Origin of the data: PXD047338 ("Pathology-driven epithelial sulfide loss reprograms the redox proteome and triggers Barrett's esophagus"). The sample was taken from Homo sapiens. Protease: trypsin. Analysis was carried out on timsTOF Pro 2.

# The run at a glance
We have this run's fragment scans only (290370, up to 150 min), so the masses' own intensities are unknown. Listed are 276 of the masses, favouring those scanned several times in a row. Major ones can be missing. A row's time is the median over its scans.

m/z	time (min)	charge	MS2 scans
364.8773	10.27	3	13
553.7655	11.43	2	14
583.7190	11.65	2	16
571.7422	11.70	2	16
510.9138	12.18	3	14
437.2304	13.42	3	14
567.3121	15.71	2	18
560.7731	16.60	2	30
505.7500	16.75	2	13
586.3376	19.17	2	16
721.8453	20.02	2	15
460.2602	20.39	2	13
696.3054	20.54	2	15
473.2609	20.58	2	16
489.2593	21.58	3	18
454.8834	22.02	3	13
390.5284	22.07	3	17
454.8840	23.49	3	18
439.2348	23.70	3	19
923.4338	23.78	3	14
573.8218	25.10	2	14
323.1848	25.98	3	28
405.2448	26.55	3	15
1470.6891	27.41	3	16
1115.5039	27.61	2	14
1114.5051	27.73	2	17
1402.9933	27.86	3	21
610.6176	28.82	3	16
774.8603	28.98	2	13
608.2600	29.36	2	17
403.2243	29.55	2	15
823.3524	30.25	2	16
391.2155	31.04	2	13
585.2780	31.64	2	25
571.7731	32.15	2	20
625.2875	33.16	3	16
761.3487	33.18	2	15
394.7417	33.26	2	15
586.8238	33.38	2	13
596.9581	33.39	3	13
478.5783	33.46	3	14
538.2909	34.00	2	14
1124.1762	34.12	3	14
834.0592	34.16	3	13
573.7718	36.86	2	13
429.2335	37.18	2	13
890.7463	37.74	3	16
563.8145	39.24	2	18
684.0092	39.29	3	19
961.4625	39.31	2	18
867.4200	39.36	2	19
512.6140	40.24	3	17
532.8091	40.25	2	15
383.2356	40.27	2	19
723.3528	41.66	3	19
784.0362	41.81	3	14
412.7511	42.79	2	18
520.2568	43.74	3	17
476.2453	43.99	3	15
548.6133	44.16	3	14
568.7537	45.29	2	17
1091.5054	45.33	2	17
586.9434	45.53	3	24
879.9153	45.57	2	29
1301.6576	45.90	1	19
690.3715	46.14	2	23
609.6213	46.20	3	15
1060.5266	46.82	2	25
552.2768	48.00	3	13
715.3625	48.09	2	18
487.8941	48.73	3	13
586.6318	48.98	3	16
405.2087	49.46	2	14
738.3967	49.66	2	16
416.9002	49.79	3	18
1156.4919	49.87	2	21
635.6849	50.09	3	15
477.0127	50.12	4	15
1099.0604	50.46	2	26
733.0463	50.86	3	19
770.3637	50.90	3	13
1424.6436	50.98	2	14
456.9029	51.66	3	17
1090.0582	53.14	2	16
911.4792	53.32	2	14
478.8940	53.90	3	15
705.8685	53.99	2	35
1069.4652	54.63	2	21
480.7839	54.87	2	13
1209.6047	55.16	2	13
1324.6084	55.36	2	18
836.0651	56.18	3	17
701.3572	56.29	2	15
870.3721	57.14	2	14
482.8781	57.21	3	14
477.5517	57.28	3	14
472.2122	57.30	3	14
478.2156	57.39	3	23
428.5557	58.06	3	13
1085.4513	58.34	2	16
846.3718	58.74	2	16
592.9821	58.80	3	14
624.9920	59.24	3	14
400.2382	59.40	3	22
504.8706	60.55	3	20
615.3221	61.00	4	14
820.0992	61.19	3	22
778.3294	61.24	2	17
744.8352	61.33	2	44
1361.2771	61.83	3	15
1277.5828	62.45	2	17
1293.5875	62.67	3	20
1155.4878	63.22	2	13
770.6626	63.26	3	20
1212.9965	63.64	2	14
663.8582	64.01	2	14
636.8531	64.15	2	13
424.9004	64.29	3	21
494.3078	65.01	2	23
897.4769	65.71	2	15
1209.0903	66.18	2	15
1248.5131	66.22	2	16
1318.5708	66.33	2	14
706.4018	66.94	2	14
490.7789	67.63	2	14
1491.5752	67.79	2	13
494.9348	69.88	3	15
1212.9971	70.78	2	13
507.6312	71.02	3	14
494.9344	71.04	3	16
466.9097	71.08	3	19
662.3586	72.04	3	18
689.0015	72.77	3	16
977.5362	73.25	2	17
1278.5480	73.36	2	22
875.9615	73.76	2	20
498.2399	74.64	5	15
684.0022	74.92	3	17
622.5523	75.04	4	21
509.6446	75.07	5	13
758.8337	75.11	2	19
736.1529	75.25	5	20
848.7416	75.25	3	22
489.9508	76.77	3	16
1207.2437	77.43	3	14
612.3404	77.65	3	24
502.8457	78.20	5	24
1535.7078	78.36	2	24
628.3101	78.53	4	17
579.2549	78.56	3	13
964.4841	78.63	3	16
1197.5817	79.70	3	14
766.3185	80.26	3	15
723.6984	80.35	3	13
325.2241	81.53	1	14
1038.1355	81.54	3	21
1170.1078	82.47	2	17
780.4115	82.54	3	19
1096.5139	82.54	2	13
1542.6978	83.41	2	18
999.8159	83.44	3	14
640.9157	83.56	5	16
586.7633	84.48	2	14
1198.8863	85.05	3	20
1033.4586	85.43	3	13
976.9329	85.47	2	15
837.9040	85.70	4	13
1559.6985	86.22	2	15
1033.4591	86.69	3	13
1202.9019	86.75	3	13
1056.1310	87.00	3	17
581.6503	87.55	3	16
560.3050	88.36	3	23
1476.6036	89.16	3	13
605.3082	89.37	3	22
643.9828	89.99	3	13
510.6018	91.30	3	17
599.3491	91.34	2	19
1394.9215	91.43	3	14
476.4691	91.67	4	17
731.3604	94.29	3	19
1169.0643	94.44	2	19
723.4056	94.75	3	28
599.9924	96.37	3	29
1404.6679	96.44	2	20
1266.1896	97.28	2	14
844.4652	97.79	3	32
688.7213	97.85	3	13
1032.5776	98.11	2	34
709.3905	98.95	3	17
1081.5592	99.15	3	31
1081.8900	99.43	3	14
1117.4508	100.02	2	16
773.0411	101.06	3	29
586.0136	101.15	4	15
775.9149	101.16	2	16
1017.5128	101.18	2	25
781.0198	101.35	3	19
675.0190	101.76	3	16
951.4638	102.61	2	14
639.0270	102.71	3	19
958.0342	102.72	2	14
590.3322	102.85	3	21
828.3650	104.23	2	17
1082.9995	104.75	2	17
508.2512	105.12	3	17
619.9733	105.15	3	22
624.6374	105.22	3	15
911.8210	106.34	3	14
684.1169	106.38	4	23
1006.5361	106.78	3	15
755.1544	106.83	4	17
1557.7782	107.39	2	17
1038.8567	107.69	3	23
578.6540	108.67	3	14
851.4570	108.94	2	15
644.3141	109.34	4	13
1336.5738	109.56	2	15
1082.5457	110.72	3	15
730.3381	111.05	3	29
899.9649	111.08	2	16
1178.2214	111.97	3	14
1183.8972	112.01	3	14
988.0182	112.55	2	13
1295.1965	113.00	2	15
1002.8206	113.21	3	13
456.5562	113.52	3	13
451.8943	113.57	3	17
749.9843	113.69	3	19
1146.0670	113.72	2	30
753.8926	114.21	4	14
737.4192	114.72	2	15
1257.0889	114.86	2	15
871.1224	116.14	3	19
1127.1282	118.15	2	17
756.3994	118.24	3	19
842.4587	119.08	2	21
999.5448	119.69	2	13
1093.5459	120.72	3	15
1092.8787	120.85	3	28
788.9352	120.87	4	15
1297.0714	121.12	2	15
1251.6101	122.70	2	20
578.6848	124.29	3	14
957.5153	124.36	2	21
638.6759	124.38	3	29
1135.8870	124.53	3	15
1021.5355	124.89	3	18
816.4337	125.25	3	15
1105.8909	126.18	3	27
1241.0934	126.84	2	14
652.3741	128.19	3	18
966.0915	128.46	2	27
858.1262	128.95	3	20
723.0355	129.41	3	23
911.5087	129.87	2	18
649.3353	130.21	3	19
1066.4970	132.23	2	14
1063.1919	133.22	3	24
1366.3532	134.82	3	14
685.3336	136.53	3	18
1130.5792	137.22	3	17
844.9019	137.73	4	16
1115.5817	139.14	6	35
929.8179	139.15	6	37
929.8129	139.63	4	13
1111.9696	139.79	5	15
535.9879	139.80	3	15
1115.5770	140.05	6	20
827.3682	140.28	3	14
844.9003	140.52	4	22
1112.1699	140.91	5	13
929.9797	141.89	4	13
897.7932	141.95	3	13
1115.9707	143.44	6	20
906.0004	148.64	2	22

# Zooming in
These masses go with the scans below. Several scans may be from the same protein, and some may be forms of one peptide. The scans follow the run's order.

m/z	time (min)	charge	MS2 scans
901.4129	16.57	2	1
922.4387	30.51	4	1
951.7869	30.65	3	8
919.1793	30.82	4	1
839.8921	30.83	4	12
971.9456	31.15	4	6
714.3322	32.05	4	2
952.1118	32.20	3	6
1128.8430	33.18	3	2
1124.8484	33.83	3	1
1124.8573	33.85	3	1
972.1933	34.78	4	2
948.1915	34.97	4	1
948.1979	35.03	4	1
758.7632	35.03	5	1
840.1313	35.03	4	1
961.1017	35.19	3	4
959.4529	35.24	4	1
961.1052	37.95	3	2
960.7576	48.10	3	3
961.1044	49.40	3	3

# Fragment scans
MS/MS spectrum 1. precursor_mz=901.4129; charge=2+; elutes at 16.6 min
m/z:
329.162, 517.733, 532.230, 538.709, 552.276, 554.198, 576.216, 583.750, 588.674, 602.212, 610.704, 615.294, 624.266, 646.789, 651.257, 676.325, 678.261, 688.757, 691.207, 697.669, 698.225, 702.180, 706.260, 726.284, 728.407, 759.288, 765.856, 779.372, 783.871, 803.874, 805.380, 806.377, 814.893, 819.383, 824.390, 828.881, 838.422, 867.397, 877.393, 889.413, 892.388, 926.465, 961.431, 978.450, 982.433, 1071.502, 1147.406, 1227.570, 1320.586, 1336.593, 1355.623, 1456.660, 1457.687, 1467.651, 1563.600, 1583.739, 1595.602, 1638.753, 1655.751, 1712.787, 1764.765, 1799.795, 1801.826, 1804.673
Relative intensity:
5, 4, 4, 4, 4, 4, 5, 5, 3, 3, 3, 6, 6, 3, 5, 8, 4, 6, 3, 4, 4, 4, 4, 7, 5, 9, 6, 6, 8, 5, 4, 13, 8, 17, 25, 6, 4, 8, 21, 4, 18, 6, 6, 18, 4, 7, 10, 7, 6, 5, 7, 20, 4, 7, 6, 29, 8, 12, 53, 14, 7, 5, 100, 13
Explained peaks: {"676.325": "y7", "877.393": "y10 +GSG", "978.450": "y11 +T", "624.266": "b6", "824.390": "b8 +TV", "1227.570": "b13", "1355.623": "b14 +Q", "1456.660": "b15 +T", "1655.751": "b17 +QA", "1712.787": "b18 +G", "961.431": "y11-NH3", "806.377": "b8-H2O", "783.871": "b16-H2O 2+", "1638.753": "b17-NH3", "819.383": "b17-H2O 2+", "1801.826": "prec"}
Best match: AHQTGETVTGSGTQTQAGA - firm, 99%
Protein: Cornulin (CRNN, Q9UBG3)

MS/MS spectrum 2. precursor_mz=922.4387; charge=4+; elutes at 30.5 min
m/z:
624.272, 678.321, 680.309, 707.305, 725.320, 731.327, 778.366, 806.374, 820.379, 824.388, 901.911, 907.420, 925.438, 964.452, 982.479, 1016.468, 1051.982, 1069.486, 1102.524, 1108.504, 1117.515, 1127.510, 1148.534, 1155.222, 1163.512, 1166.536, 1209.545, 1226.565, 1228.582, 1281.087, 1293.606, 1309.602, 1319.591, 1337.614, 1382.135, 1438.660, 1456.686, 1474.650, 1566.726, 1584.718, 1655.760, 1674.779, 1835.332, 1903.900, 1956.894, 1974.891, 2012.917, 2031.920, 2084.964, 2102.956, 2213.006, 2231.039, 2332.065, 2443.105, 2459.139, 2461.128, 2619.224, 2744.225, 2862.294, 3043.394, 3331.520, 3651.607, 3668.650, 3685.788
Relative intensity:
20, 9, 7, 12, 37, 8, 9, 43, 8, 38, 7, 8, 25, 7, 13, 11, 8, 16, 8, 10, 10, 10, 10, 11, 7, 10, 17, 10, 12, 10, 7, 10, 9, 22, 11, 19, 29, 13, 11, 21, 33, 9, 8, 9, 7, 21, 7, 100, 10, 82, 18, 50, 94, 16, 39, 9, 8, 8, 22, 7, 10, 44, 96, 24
Explained peaks: {"1674.779": "y15", "1903.900": "y17 +TQ", "1016.468": "y19 2+ +GA", "2231.039": "y21 +QA", "1309.602": "y25 2+", "1117.515": "y33 3+", "624.272": "b6", "725.320": "b7 +T", "824.388": "b8 +V", "925.438": "b9 +T", "1069.486": "b11 +GS", "678.321": "b14 2+ +GTQ", "1456.686": "b15 +T", "1584.718": "b16 +Q", "1655.760": "b17 +A", "2012.917": "b21", "2213.006": "b23 +TV", "778.366": "y14-H2O 2+", "2084.964": "y20-H2O", "2443.105": "y23-NH3", "707.305": "b7-H2O", "806.374": "b8-H2O", "907.420": "b9-H2O", "964.452": "b10-H2O", "1108.504": "b12-H2O", "1209.545": "b13-H2O", "1337.614": "b14-H2O", "1438.660": "b15-H2O", "1566.726": "b16-H2O"}
Best match: AHQTGETVTGSGTQTQAGATQTVE[+14.0157]QDSSHQTGRTSK - speculative, 15%; or AHQTGETVTGSGTQTQAGATQTVEQDSSHQTGR[+14.0157]TSK - speculative, 10%; or AHQTGETVTGSGTQTQAGATQTVEQD[+14.0157]SSHQTGRTSK - speculative, 10%
Protein: Cornulin (CRNN, Q9UBG3), if the peptide is right

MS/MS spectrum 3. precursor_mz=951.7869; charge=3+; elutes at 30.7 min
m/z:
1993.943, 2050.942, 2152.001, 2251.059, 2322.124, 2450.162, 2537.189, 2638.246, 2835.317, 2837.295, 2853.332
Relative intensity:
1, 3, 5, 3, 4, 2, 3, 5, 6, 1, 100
Explained peaks: {"1993.943": "y18", "2050.942": "y19 +G", "2152.001": "y20 +T", "2251.059": "y21 +V", "2322.124": "y22 +A", "2450.162": "y23 +Q", "2537.189": "y24 +S", "2638.246": "y25 +T", "2853.332": "prec"}
Best match: SQTSQAVTGGHTQIQAGSHTETVEQDR - good, 90%
Protein: Cornulin (CRNN, Q9UBG3)

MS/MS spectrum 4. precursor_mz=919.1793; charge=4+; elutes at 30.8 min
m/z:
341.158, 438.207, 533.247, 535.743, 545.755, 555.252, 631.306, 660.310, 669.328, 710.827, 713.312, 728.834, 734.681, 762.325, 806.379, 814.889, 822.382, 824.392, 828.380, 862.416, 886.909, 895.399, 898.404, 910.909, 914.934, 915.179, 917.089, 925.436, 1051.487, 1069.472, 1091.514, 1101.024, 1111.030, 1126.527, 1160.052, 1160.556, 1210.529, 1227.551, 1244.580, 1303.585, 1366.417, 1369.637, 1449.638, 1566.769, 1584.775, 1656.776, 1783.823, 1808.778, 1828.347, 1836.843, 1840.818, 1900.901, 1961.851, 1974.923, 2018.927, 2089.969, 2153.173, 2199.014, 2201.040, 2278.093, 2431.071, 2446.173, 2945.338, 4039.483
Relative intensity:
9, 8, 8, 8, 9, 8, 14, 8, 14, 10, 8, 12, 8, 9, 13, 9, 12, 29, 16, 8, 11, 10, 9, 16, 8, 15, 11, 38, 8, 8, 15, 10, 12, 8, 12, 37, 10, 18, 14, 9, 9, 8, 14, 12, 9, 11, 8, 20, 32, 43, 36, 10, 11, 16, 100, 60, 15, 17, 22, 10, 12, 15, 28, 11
Explained peaks: {"2018.927": "y19", "2089.969": "y20 +A", "1160.052": "y22 2+ +TQ", "917.089": "y27 3+", "438.207": "b4", "824.392": "b8", "925.436": "b9 +T", "1069.472": "b11 +GS", "1227.551": "b13 +GT", "728.834": "b15 2+ +QT", "828.380": "b17 2+ +QA", "1783.823": "b19 +GA", "822.382": "y15-H2O 2+", "886.909": "y16-NH3 2+", "806.379": "b8-H2O", "1051.487": "b11-H2O", "555.252": "b12-NH3 2+", "1210.529": "b13-NH3"}
Best match: AHQTGETVTGSGTQTQAGATQTVEQDSSHQTGR[+0.9840]TSK - speculative, 10%; or AHQTGETVTGSGTQTQAGATQTVEQ[+0.9840]DSSHQTGRTSK - speculative, 10%; or AHQTGETVTGSGTQTQAGATQTVEQDSSHQ[+0.9840]TGRTSK - speculative, 10%; or AHQTGETVTGSGTQTQAGATQ[+0.9840]TVEQDSSHQTGRTSK - speculative, 5%
Protein: Cornulin (CRNN, Q9UBG3), if the peptide is right

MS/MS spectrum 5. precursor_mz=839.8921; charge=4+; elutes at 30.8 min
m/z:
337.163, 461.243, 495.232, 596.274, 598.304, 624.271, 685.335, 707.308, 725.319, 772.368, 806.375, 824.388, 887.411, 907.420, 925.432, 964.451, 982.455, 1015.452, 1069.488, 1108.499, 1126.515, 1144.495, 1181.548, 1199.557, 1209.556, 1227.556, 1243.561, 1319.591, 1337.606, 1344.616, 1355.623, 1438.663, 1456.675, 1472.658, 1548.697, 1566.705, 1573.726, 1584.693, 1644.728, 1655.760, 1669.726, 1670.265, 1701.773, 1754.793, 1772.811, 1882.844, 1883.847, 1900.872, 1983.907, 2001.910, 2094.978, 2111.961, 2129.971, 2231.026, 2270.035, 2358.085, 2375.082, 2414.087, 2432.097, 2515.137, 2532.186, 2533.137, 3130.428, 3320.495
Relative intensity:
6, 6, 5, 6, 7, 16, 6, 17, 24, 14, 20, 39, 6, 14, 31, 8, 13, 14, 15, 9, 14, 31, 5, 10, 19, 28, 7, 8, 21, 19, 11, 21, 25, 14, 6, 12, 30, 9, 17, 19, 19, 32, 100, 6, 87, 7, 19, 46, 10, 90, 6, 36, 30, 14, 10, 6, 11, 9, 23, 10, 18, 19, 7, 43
Compared with scan 1, the neutral mass is about 1554.73 Da heavier. The peaks in common include that scan's b6, b8, b13, b14, b15 and b17. Moved by the same mass: scan 1's y7 to 2231.026 (y21 here), y10 to 2432.097 (y24 here), y11 to 2533.137 (y25 here).
Explained peaks: {"461.243": "y4", "598.304": "y5 +H", "685.335": "y6 +S", "772.368": "y7 +S", "1015.452": "y9 +QD", "1144.495": "y10 +E", "1243.561": "y11 +V", "1344.616": "y12 +T", "1472.658": "y13 +Q", "1573.726": "y14 +T", "1701.773": "y16 +GA", "1772.811": "y17 +A", "1900.872": "y18 +Q", "2001.910": "y19 +T", "2129.971": "y20 +Q", "2231.026": "y21 +T", "2375.082": "y23 +SG", "2432.097": "y24 +G", "2533.137": "y25 +T", "337.163": "b3 +AHQ", "495.232": "b5 +TG", "624.271": "b6 +E", "725.319": "b7 +T", "824.388": "b8 +V", "925.432": "b9 +T", "982.455": "b10 +G", "1069.488": "b11 +S", "1126.515": "b12 +G", "1227.556": "b13 +T", "1355.623": "b14 +Q", "1456.675": "b15 +T", "1655.760": "b17 +QA", "1754.793": "y17-H2O", "1882.844": "y18-H2O", "1883.847": "y18-NH3", "1983.907": "y19-H2O", "2111.961": "y20-H2O", "2270.035": "y22-H2O", "2414.087": "y24-H2O", "2515.137": "y25-H2O", "3130.428": "y31-H2O", "707.308": "b7-H2O", "806.375": "b8-H2O", "907.420": "b9-H2O", "964.451": "b10-H2O", "1108.499": "b12-H2O", "1209.556": "b13-H2O", "1337.606": "b14-H2O", "1438.663": "b15-H2O", "1566.705": "b16-H2O", "596.274": "a6", "1199.557": "a13"}
Best match: AHQTGETVTGSGTQTQAGATQTVEQDSSHQTGR - good, 95%
Protein: Cornulin (CRNN, Q9UBG3)

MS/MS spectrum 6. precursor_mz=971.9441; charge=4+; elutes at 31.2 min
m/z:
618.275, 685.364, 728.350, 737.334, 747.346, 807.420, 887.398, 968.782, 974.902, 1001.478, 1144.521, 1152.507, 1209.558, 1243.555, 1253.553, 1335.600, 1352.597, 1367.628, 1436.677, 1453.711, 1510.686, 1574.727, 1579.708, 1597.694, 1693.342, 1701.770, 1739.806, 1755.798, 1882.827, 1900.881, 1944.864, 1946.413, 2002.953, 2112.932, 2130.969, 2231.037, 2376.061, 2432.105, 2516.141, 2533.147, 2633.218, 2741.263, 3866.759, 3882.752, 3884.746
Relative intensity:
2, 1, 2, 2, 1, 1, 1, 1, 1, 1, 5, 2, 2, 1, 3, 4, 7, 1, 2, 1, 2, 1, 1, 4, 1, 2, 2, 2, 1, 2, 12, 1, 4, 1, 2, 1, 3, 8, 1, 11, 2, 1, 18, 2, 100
Against scan 5, the neutral mass is about 528.21 Da heavier. Recurring here: that scan's y11, y16, y18, y21, y24 and y25. Moved by the same mass: that scan's b7 to 1253.553 (b11 here), b8 to 1352.597 (b12 here), b10 to 1510.686 (b14 here), b11 to 1597.694 (b15 here), b13 to 1755.798 (b17 here).
Explained peaks: {"887.398": "y8", "1243.555": "y11 +VEQ", "1701.770": "y16", "1900.881": "y18 +QA", "1001.478": "y19 2+ +T", "2231.037": "y21 +TQ", "1144.521": "y22 2+ +G", "2432.105": "y24 +GS", "2533.147": "y25 +T", "1574.727": "y31 2+", "737.334": "b6", "1152.507": "b10", "1253.553": "b11 +T", "1352.597": "b12 +V", "1510.686": "b14 +TG", "1597.694": "b15 +S", "1755.798": "b17 +GT", "2112.932": "b20 +QTQ", "2741.263": "b27", "2516.141": "y25-NH3", "618.275": "b11-H2O 2+", "1335.600": "b12-NH3", "747.346": "b14-NH3 2+", "1579.708": "b15-H2O", "3884.746": "prec"}
Best match: EQDRAHQTGETVTGSGTQTQAGATQTVEQDSSHQTGR - good, 90%
Protein: Cornulin (CRNN, Q9UBG3)

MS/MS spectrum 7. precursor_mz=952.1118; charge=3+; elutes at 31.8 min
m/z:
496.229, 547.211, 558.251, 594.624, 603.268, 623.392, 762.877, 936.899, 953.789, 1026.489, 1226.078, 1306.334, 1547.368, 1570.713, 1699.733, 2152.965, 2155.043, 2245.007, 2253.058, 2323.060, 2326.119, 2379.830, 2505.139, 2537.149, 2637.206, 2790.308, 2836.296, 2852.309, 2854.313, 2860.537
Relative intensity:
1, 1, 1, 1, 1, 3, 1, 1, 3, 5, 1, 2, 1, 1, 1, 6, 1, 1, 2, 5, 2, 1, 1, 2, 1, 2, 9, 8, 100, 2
Explained peaks: {"558.251": "y9 2+", "1026.489": "y19 2+", "2152.965": "y20 +T", "2323.060": "y22 +AV", "1226.078": "y23 2+ +Q", "603.268": "b6", "762.877": "b15 2+", "2854.313": "prec"}
Best match: SQTSQAVTGGHTQIQAGSHTETVEQ[+0.9840]DR - tentative, 45%; or SQTSQAVTGGHTQ[+0.9840]IQAGSHTETVEQDR - speculative, 10%; or SQTSQAVTGGHTQIQAGSHTETVEQDR isolated at M+1 - speculative, 5%
Protein: Cornulin (CRNN, Q9UBG3), if the peptide is right

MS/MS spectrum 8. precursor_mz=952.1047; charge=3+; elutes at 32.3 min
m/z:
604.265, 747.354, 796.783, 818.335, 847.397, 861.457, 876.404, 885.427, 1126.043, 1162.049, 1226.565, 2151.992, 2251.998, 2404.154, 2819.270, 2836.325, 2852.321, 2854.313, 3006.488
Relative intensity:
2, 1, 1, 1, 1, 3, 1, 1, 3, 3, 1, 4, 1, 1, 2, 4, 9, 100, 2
Explained peaks: {"747.354": "y6", "876.404": "y7 +E", "2151.992": "y20", "1126.043": "y21 2+ +V", "604.265": "b6", "2854.313": "prec"}
Best match: SQ[+0.9840]TSQAVTGGHTQIQAGSHTETVEQDR - speculative, 25%; or SQTSQ[+0.9840]AVTGGHTQIQAGSHTETVEQDR - speculative, 20%
Protein: Cornulin (CRNN, Q9UBG3), if the peptide is right

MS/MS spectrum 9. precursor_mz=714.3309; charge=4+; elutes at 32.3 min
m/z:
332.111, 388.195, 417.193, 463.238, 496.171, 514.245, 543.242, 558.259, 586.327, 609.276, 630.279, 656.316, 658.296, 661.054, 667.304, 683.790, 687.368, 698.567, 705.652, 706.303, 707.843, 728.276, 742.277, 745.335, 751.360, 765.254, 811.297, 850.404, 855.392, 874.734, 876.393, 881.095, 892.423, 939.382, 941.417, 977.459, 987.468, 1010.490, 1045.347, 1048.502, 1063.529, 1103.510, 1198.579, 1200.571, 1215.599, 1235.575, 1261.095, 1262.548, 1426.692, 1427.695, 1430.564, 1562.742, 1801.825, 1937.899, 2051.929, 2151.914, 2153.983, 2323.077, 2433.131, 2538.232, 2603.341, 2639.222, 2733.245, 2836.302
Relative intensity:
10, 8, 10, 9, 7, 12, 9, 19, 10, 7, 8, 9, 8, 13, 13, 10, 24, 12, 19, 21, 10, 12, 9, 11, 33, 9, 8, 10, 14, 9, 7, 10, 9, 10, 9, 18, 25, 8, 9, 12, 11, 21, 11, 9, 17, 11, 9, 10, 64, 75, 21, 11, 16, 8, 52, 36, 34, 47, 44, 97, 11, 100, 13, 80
Explained peaks: -
Best match: no reliable match

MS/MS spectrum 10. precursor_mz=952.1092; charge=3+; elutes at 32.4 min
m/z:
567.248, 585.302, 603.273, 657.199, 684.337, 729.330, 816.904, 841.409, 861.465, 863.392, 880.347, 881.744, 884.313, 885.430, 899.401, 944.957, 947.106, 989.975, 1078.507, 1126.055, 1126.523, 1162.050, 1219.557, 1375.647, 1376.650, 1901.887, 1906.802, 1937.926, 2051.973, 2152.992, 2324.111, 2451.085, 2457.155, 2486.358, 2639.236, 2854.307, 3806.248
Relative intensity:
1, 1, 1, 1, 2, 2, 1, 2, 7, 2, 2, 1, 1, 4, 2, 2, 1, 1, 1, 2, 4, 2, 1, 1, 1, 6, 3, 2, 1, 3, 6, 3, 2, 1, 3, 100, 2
Explained peaks: {"729.330": "y13 2+", "1937.926": "y17", "2051.973": "y19 +GG", "2152.992": "y20 +T", "1126.523": "y21 2+ +V", "1162.050": "y22 2+ +A", "2639.236": "y25 +TSQ", "603.273": "b6", "989.975": "b20 2+", "841.409": "y15-H2O 2+", "1375.647": "y26-NH3 2+", "684.337": "b7-H2O"}
Best match: SQTSQAVTGGHTQ[+0.9840]IQAGSHTETVEQDR - fair, 65%; or SQTSQAVTGGHTQIQ[+0.9840]AGSHTETVEQDR - speculative, 10%
Protein: Cornulin (CRNN, Q9UBG3), if the peptide is right

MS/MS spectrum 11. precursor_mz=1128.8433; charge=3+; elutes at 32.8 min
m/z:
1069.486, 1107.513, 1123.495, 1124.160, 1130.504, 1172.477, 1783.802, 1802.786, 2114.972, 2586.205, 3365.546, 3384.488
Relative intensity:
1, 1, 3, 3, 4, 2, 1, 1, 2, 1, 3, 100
Explained peaks: {"1172.477": "y10", "1069.486": "b11", "1783.802": "b19"}
Best match: AHQTGETVTGSGTQTQAGATQTVEQDSSHQT[+27.9949]GR - speculative, 10%; or AHQTGETVTGSGTQTQAGATQTVEQDS[+27.9949]SHQTGR - speculative, 10%; or AHQTGETVTGSGTQTQAGATQTVEQDSS[+27.9949]HQTGR - speculative, 10%
Protein: Cornulin (CRNN, Q9UBG3), if the peptide is right

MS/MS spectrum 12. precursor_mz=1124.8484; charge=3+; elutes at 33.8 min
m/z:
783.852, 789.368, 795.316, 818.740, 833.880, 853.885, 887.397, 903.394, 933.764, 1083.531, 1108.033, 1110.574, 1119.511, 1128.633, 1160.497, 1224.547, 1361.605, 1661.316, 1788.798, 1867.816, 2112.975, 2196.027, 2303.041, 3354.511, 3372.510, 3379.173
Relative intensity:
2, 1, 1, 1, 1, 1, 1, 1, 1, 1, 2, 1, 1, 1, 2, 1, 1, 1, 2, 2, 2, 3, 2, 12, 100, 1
Explained peaks: {"903.394": "y8", "1160.497": "y10 +EQ", "1788.798": "y17", "1224.547": "y24 2+", "783.852": "b16-H2O 2+", "1867.816": "b20-NH3", "2196.027": "b23-NH3", "3372.510": "prec"}
Best match: AHQTGETVTGSGTQTQAGATQTVEQDSSH[+15.9949]QTGR - speculative, 35%
Protein: Cornulin (CRNN, Q9UBG3), if the peptide is right

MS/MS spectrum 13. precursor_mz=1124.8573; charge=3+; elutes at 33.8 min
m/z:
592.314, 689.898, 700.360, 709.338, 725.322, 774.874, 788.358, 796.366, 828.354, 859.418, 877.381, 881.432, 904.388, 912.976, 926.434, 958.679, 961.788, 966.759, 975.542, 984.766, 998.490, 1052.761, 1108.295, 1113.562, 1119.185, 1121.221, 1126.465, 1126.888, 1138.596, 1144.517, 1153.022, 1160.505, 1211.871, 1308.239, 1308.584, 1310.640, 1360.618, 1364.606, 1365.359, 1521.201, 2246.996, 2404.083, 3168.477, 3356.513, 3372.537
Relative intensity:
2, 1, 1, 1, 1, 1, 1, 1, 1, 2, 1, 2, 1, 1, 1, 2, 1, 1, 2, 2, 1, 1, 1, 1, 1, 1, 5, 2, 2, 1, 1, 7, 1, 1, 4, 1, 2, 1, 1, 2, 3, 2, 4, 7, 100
Explained peaks: {"788.358": "y7", "1160.505": "y10 +EQD", "1360.618": "y12 +TV", "2246.996": "y21", "725.322": "b7", "1119.185": "prec-NH3 3+", "3372.537": "prec"}
Best match: AHQTGETVTGSGTQTQAGATQTVEQDSSH[+15.9949]QTGR - speculative, 35%
Protein: Cornulin (CRNN, Q9UBG3), if the peptide is right

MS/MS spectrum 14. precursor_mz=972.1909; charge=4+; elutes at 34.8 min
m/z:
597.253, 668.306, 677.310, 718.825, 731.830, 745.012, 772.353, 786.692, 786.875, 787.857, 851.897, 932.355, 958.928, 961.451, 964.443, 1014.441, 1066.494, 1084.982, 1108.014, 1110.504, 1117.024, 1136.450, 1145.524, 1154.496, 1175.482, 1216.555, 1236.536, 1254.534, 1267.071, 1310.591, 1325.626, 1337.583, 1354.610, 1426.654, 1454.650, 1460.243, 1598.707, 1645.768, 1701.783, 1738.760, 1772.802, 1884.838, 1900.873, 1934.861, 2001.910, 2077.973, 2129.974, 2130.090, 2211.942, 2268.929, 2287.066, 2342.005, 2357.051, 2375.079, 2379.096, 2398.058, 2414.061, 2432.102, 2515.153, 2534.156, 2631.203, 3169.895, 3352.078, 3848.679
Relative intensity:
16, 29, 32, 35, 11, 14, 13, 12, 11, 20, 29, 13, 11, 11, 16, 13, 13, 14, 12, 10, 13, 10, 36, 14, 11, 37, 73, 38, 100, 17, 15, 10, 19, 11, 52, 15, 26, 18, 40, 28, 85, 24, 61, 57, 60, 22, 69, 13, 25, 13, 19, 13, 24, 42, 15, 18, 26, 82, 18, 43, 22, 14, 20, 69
Explained peaks: {"1701.783": "y16", "1772.802": "y17 +A", "1900.873": "y18 +Q", "2001.910": "y19 +T", "2129.974": "y20 +Q", "2375.079": "y23 +SGT", "2432.102": "y24 +G", "1216.555": "y24 2+", "1267.071": "y25 2+ +T", "1254.534": "b11", "677.310": "b12 2+ +V", "1454.650": "b13 +T", "1598.707": "b15 +GS", "1884.838": "b18 +GTQ", "2414.061": "b24", "668.306": "y6-NH3", "2357.051": "y23-H2O", "2515.153": "y25-H2O", "1136.450": "b10-NH3", "1236.536": "b11-H2O", "718.825": "b13-H2O 2+", "1738.760": "b17-H2O", "1426.654": "a13"}
Best match: EQDR[+0.9840]AHQTGETVTGSGTQTQAGATQTVEQDSSHQTGR - speculative, 35%; or EQ[+0.9840]DRAHQTGETVTGSGTQTQAGATQTVEQDSSHQTGR - speculative, 25%; or EQDRAHQ[+0.9840]TGETVTGSGTQTQAGATQTVEQDSSHQTGR - speculative, 25%
Protein: Cornulin (CRNN, Q9UBG3)

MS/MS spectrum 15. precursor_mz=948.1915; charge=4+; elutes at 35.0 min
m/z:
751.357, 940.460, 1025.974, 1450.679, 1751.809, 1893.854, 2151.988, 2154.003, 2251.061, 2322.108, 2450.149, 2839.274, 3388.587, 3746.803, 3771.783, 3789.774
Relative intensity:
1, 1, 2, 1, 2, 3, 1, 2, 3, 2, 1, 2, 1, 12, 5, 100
Explained peaks: {"1025.974": "y19 2+", "2151.988": "y20 +T", "2251.061": "y21 +V", "2322.108": "y22 +A", "2450.149": "y23 +Q", "3388.587": "y32"}
Best match: GTEIHGQGRSQTSQAVTGGHTQIQAGSHTETVEQDR isolated at M+1 - speculative, 20%; or GTEIHGQGRSQ[+0.9840]TSQAVTGGHTQIQAGSHTETVEQDR - speculative, 10%; or GTEIHGQ[+0.9840]GRSQTSQAVTGGHTQIQAGSHTETVEQDR - speculative, 10%; or GTEIHGQGRSQTSQ[+0.9840]AVTGGHTQIQAGSHTETVEQDR - speculative, 5%
Protein: Cornulin (CRNN, Q9UBG3), if the peptide is right

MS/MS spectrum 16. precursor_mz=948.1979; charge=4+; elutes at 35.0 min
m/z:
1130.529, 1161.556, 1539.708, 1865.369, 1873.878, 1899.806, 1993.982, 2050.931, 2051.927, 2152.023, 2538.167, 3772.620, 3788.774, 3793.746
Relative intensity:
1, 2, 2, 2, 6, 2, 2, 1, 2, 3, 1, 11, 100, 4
Explained peaks: {"2050.931": "y19", "2152.023": "y20 +T", "1161.556": "y22 2+ +AV", "2538.167": "y24 +SQ[+0.9840]", "1130.529": "y32 3+", "1539.708": "b15", "2051.927": "y19 iso1"}
Best match: GTEIHGQGRSQTSQ[+0.9840]AVTGGHTQIQAGSHTETVEQDR - speculative, 30%; or GTEIHGQGRSQ[+0.9840]TSQAVTGGHTQIQAGSHTETVEQDR - speculative, 10%; or GTEIHGQ[+0.9840]GRSQTSQAVTGGHTQIQAGSHTETVEQDR - speculative, 10%; or GTEIHGQGR[+0.9840]SQTSQAVTGGHTQIQAGSHTETVEQDR - speculative, 5%
Protein: Cornulin (CRNN, Q9UBG3), if the peptide is right

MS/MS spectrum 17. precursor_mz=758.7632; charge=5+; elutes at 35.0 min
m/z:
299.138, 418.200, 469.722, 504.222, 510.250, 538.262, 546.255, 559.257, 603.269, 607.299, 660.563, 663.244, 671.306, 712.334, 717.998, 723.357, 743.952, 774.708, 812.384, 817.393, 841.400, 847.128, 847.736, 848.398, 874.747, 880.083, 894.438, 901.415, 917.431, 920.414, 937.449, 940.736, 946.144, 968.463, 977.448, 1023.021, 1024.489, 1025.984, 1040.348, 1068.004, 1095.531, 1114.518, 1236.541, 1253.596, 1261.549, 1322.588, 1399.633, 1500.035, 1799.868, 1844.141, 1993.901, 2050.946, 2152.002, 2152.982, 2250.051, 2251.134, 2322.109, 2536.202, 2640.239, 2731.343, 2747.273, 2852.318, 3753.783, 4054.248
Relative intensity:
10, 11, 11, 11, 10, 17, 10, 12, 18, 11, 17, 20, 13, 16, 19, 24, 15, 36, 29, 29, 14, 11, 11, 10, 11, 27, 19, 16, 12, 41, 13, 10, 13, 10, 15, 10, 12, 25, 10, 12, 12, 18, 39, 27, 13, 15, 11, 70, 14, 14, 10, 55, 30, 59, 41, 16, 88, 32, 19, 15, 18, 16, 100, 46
Compared with scan 3, the neutral mass is about 936.44 Da heavier. Recurring here: that scan's y18, y19, y20 and y22.
Explained peaks: {"418.200": "y3 +QDR", "977.448": "y8", "1114.518": "y9 +H", "1799.868": "y16", "1993.901": "y18 +GH", "2050.946": "y19 +G", "1025.984": "y19 2+", "2152.002": "y20 +T", "717.998": "y20 3+", "2322.109": "y22 +AV", "774.708": "y22 3+", "817.393": "y23 3+ +Q", "880.083": "y25 3+ +TS", "538.262": "b5", "937.449": "b9", "1024.489": "b10 +S", "1253.596": "b12 +QT", "841.400": "y15-NH3 2+", "1068.004": "y20-NH3 2+", "920.414": "b9-NH3", "504.222": "b10-NH3 2+", "1236.541": "b12-NH3", "1322.588": "b13-H2O"}
Best match: GTEIHGQGR[+0.9840]SQTSQAVTGGHTQIQAGSHTETVEQDR - good, 90%
Protein: Cornulin (CRNN, Q9UBG3)

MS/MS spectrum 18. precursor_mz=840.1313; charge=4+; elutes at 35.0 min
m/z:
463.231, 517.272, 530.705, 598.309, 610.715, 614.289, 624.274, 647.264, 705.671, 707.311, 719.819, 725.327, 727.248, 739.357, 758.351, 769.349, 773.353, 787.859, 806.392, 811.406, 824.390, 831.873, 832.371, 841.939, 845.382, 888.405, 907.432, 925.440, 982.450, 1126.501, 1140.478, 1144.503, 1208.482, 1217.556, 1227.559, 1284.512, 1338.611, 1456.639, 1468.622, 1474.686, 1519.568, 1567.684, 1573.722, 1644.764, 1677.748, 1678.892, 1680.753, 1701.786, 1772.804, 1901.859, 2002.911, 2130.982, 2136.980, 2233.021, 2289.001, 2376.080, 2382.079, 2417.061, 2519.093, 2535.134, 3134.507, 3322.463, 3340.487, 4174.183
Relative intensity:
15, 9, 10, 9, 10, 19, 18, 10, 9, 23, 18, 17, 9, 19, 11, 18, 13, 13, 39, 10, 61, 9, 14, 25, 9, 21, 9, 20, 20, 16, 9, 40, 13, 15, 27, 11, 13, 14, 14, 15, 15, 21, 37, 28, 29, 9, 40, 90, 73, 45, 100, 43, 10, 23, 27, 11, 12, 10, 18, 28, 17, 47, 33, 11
Explained peaks: {"598.309": "y5", "1144.503": "y10", "1573.722": "y14", "1644.764": "y15 +A", "1701.786": "y16 +G", "1772.804": "y17 +A", "1901.859": "y18 +Q[+0.9840]", "2002.911": "y19 +T", "2130.982": "y20 +Q", "2289.001": "y22 +GT", "2376.080": "y23 +S", "845.382": "y25 3+ +TG", "624.274": "b6", "725.327": "b7 +T", "824.390": "b8 +V", "925.440": "b9 +T", "463.231": "b9 2+", "982.450": "b10 +G", "1126.501": "b12 +SG", "1227.559": "b13 +T", "614.289": "b13 2+", "1456.639": "b15 +QT", "707.311": "b7-H2O", "806.392": "b8-H2O", "907.432": "b9-H2O", "1338.611": "b14-NH3", "719.819": "b15-H2O 2+", "1567.684": "b16-H2O"}
Best match: AHQTGETVTGSGTQTQ[+0.9840]AGATQTVEQDSSHQTGR - tentative, 40%; or AHQTGETVTGSGTQTQAGATQTVEQDSSHQTGR isolated at M+1 - speculative, 30%; or AHQTGETVTGSGTQ[+0.9840]TQAGATQTVEQDSSHQTGR - speculative, 20%; or AHQTGETVTGSGTQTQAGATQ[+0.9840]TVEQDSSHQTGR - speculative, 5%
Protein: Cornulin (CRNN, Q9UBG3)

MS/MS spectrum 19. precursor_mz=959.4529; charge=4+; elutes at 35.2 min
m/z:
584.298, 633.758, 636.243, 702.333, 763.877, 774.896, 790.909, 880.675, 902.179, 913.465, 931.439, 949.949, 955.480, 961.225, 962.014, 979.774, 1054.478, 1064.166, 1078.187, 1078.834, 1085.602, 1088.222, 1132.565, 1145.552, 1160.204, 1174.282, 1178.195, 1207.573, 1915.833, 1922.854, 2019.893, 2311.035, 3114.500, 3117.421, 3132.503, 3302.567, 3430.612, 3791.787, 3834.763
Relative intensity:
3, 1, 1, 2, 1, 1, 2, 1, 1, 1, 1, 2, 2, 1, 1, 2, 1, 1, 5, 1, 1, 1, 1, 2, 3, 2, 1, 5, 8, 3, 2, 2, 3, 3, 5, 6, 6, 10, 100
Explained peaks: {"584.298": "y6", "3132.503": "y30", "3302.567": "y32 +AV", "3430.612": "y33 +Q", "702.333": "b7", "1054.478": "b11", "3114.500": "y30-H2O", "1145.552": "b23-NH3 2+"}
Best match: SQTSQAVTGGHTQIQAGSHTETVEQDRSQTVSHGGAR isolated at M+1 - speculative, 25%; or SQTSQAVTGGHTQIQAGSHTETVEQ[+0.9840]DRSQTVSHGGAR - speculative, 10%; or SQTSQAVTGGHTQIQAGSHTETVEQDRSQ[+0.9840]TVSHGGAR - speculative, 10%
Protein: Cornulin (CRNN, Q9UBG3), if the peptide is right

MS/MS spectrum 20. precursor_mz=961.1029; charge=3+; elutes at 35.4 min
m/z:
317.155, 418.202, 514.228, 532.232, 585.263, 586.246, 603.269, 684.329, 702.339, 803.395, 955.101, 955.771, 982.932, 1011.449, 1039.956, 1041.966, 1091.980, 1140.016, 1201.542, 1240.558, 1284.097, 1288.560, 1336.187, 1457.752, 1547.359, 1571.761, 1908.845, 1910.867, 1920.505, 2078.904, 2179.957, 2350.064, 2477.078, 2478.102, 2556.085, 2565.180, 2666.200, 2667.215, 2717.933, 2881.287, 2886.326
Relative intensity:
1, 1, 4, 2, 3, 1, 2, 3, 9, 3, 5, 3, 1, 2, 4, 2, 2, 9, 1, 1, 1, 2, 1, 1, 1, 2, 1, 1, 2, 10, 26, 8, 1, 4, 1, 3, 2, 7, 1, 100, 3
Explained peaks: {"418.202": "y3 +QDR", "1201.542": "y10", "982.932": "y17 2+", "1011.449": "y18 2+ +G", "2078.904": "y19 +G", "1039.956": "y19 2+", "2179.957": "y20 +T", "1140.016": "y21 2+ +V", "2350.064": "y22 +A", "2478.102": "y23 +Q", "2565.180": "y24 +S", "2666.200": "y25 +T", "532.232": "b5", "603.269": "b6 +A", "702.339": "b7 +V", "803.395": "b8 +T", "1240.558": "y11-H2O", "514.228": "b5-H2O", "585.263": "b6-H2O", "586.246": "b6-NH3", "684.329": "b7-H2O", "955.101": "prec-H2O 3+", "2667.215": "y25 iso1"}
Best match: SQTSQAVTGGHT[+27.9949]QIQAGSHTETVEQDR - speculative, 30%
Protein: Cornulin (CRNN, Q9UBG3), if the peptide is right

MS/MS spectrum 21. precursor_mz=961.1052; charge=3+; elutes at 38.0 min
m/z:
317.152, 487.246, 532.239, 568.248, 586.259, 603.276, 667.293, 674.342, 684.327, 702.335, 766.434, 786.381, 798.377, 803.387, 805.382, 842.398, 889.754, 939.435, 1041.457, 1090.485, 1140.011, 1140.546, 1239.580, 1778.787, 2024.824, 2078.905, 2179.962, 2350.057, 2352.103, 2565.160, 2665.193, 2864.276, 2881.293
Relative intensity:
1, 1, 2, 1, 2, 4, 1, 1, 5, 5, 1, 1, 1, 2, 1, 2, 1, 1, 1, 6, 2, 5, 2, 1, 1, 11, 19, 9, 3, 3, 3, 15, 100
Explained peaks: {"2078.905": "y19", "2179.962": "y20 +T", "1090.485": "y20 2+", "1140.011": "y21 2+ +V", "2350.057": "y22 +A", "1239.580": "y23 2+ +Q", "2565.160": "y24 +S", "532.239": "b5", "603.276": "b6 +A", "702.335": "b7 +V", "803.387": "b8 +T", "798.377": "b16 2+", "684.327": "b7-H2O", "842.398": "b9-H2O", "674.342": "a7", "2881.293": "prec"}
Best match: SQTSQAVTGGHTQIQAGSHT[+27.9949]ETVEQDR - speculative, 10%; or SQTSQAVTGGHTQIQAGSHTET[+27.9949]VEQDR - speculative, 10%; or SQTSQAVTGGHTQIQAGS[+27.9949]HTETVEQDR - speculative, 10%
Protein: Cornulin (CRNN, Q9UBG3), if the peptide is right

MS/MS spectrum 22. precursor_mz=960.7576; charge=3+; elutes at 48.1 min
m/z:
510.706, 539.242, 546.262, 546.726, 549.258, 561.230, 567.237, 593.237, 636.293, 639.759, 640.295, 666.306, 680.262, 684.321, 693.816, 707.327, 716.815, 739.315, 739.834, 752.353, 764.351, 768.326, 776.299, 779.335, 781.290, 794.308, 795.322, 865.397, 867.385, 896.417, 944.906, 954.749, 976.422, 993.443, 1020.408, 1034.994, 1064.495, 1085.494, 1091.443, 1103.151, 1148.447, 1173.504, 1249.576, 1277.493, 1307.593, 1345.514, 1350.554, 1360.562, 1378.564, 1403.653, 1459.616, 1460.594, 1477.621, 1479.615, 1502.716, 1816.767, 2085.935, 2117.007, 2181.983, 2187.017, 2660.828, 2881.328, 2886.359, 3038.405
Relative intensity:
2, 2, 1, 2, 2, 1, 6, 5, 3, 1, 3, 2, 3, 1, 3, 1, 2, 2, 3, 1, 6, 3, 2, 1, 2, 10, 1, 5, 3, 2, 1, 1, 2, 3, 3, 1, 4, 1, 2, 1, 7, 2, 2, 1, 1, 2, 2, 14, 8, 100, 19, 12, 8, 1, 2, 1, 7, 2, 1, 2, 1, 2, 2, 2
Explained peaks: {"549.258": "y5", "636.293": "y6 +S", "707.327": "y7 +A", "764.351": "y8 +G", "865.397": "y9 +T", "993.443": "y10 +Q", "1064.495": "y11 +A", "1249.576": "y13 +GQ", "1403.653": "y15 +PG", "1502.716": "y16 +V", "593.237": "b4", "680.262": "b5 +S", "794.308": "b6 +N", "1020.408": "b8 +PE", "1091.443": "b9 +A", "1148.447": "b10 +G", "1277.493": "b11 +E", "1378.564": "b12 +T", "1477.621": "b13 +V", "1816.767": "b17", "976.422": "y10-NH3", "693.816": "y15-NH3 2+", "1034.994": "y22-H2O 2+", "776.299": "b6-H2O", "1360.562": "b12-H2O", "1459.616": "b13-H2O", "1460.594": "b13-NH3", "1350.554": "a12", "954.749": "prec-H2O 3+"}
Best match: W[+31.9898]M[+15.9949]QVSNPEAGETVPGGQAQTGASTESGR - good, 85%
Protein: Cornulin (CRNN, Q9UBG3)

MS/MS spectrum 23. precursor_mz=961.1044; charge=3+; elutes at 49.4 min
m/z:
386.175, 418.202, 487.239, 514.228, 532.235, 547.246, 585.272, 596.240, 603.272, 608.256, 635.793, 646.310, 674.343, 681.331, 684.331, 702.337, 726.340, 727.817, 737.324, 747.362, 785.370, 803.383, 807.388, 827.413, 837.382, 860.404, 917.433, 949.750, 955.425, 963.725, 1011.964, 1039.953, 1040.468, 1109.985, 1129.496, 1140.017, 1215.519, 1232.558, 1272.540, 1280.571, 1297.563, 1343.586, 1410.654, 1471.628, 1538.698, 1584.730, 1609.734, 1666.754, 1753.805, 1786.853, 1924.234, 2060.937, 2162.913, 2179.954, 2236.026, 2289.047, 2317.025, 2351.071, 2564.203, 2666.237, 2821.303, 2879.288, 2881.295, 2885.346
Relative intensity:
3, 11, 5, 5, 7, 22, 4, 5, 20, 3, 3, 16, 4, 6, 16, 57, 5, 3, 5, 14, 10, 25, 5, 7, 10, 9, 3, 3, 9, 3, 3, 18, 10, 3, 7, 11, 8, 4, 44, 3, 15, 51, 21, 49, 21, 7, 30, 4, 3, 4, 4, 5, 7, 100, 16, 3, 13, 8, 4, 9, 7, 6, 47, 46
Explained peaks: {"418.202": "y3 +QDR", "547.246": "y4 +E", "646.310": "y5 +V", "747.362": "y6 +T", "1039.953": "y19 2+", "2179.954": "y20 +T", "1140.017": "y21 2+ +V", "2666.237": "y25", "532.235": "b5", "603.272": "b6 +A", "702.337": "b7 +V", "803.383": "b8 +T", "860.404": "b9 +G", "917.433": "b10 +G", "2236.026": "b22", "1232.558": "b24 2+ +VE", "2060.937": "y19-H2O", "514.228": "b5-H2O", "585.272": "b6-H2O", "684.331": "b7-H2O", "785.370": "b8-H2O", "1109.985": "b22-NH3 2+", "2317.025": "b23-H2O", "674.343": "a7", "955.425": "prec-NH3 3+"}
Best match: SQTSQAVTGGHTQIQAGSHT[+27.9949]ETVEQDR - speculative, 15%; or SQTSQAVTGGHT[+27.9949]QIQAGSHTETVEQDR - speculative, 10%; or SQTSQAVTGGHTQIQAGS[+27.9949]HTETVEQDR - speculative, 10%
Protein: Cornulin (CRNN, Q9UBG3), if the peptide is right

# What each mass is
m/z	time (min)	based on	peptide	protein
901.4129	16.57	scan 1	AHQTGETVTGSGTQTQAGA	CRNN
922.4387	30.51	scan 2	AHQTGETVTGSGTQTQAGATQTVE[+14.0157]QDSSHQTGRTSK (only a guess)	CRNN, if the peptide is right
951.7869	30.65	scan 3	SQTSQAVTGGHTQIQAGSHTETVEQDR	CRNN
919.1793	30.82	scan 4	AHQTGETVTGSGTQTQAGATQTVEQDSSHQTGR[+0.9840]TSK (only a guess)	CRNN, if the peptide is right
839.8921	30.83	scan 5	AHQTGETVTGSGTQTQAGATQTVEQDSSHQTGR	CRNN
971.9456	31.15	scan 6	EQDRAHQTGETVTGSGTQTQAGATQTVEQDSSHQTGR	CRNN
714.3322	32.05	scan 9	unknown	-
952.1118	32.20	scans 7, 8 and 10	SQTSQAVTGGHTQ[+0.9840]IQAGSHTETVEQDR (uncertain)	CRNN, if the peptide is right
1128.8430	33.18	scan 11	AHQTGETVTGSGTQTQAGATQTVEQDSSHQT[+27.9949]GR (only a guess)	CRNN, if the peptide is right
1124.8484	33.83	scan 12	AHQTGETVTGSGTQTQAGATQTVEQDSSH[+15.9949]QTGR (only a guess)	CRNN, if the peptide is right
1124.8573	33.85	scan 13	AHQTGETVTGSGTQTQAGATQTVEQDSSH[+15.9949]QTGR (only a guess)	CRNN, if the peptide is right
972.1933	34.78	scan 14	EQDR[+0.9840]AHQTGETVTGSGTQTQAGATQTVEQDSSHQTGR (site uncertain)	CRNN
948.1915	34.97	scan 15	GTEIHGQGRSQTSQAVTGGHTQIQAGSHTETVEQDR isolated at M+1 (only a guess)	CRNN, if the peptide is right
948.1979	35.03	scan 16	GTEIHGQGRSQTSQ[+0.9840]AVTGGHTQIQAGSHTETVEQDR (only a guess)	CRNN, if the peptide is right
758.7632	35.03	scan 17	GTEIHGQGR[+0.9840]SQTSQAVTGGHTQIQAGSHTETVEQDR	CRNN
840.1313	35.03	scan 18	AHQTGETVTGSGTQTQ[+0.9840]AGATQTVEQDSSHQTGR (modification uncertain)	CRNN
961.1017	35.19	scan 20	SQTSQAVTGGHT[+27.9949]QIQAGSHTETVEQDR (only a guess)	CRNN, if the peptide is right
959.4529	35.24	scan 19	SQTSQAVTGGHTQIQAGSHTETVEQDRSQTVSHGGAR isolated at M+1 (only a guess)	CRNN, if the peptide is right
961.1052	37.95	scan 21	SQTSQAVTGGHTQIQAGSHT[+27.9949]ETVEQDR (only a guess)	CRNN, if the peptide is right
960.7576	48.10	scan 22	W[+31.9898]M[+15.9949]QVSNPEAGETVPGGQAQTGASTESGR	CRNN
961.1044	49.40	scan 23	SQTSQAVTGGHTQIQAGSHT[+27.9949]ETVEQDR (only a guess)	CRNN, if the peptide is right

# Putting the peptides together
- Scans 1, 3, 5, 6, 14, 17, 18 and 22: 6 peptides of Cornulin (CRNN, Q9UBG3). These scans cover residues 216-252, 327-362 and 387-414 of its 495 residues. Scans 2, 4, 7, 8, 10, 11, 12, 13, 15, 16, 19, 20, 21 and 23 may belong here too.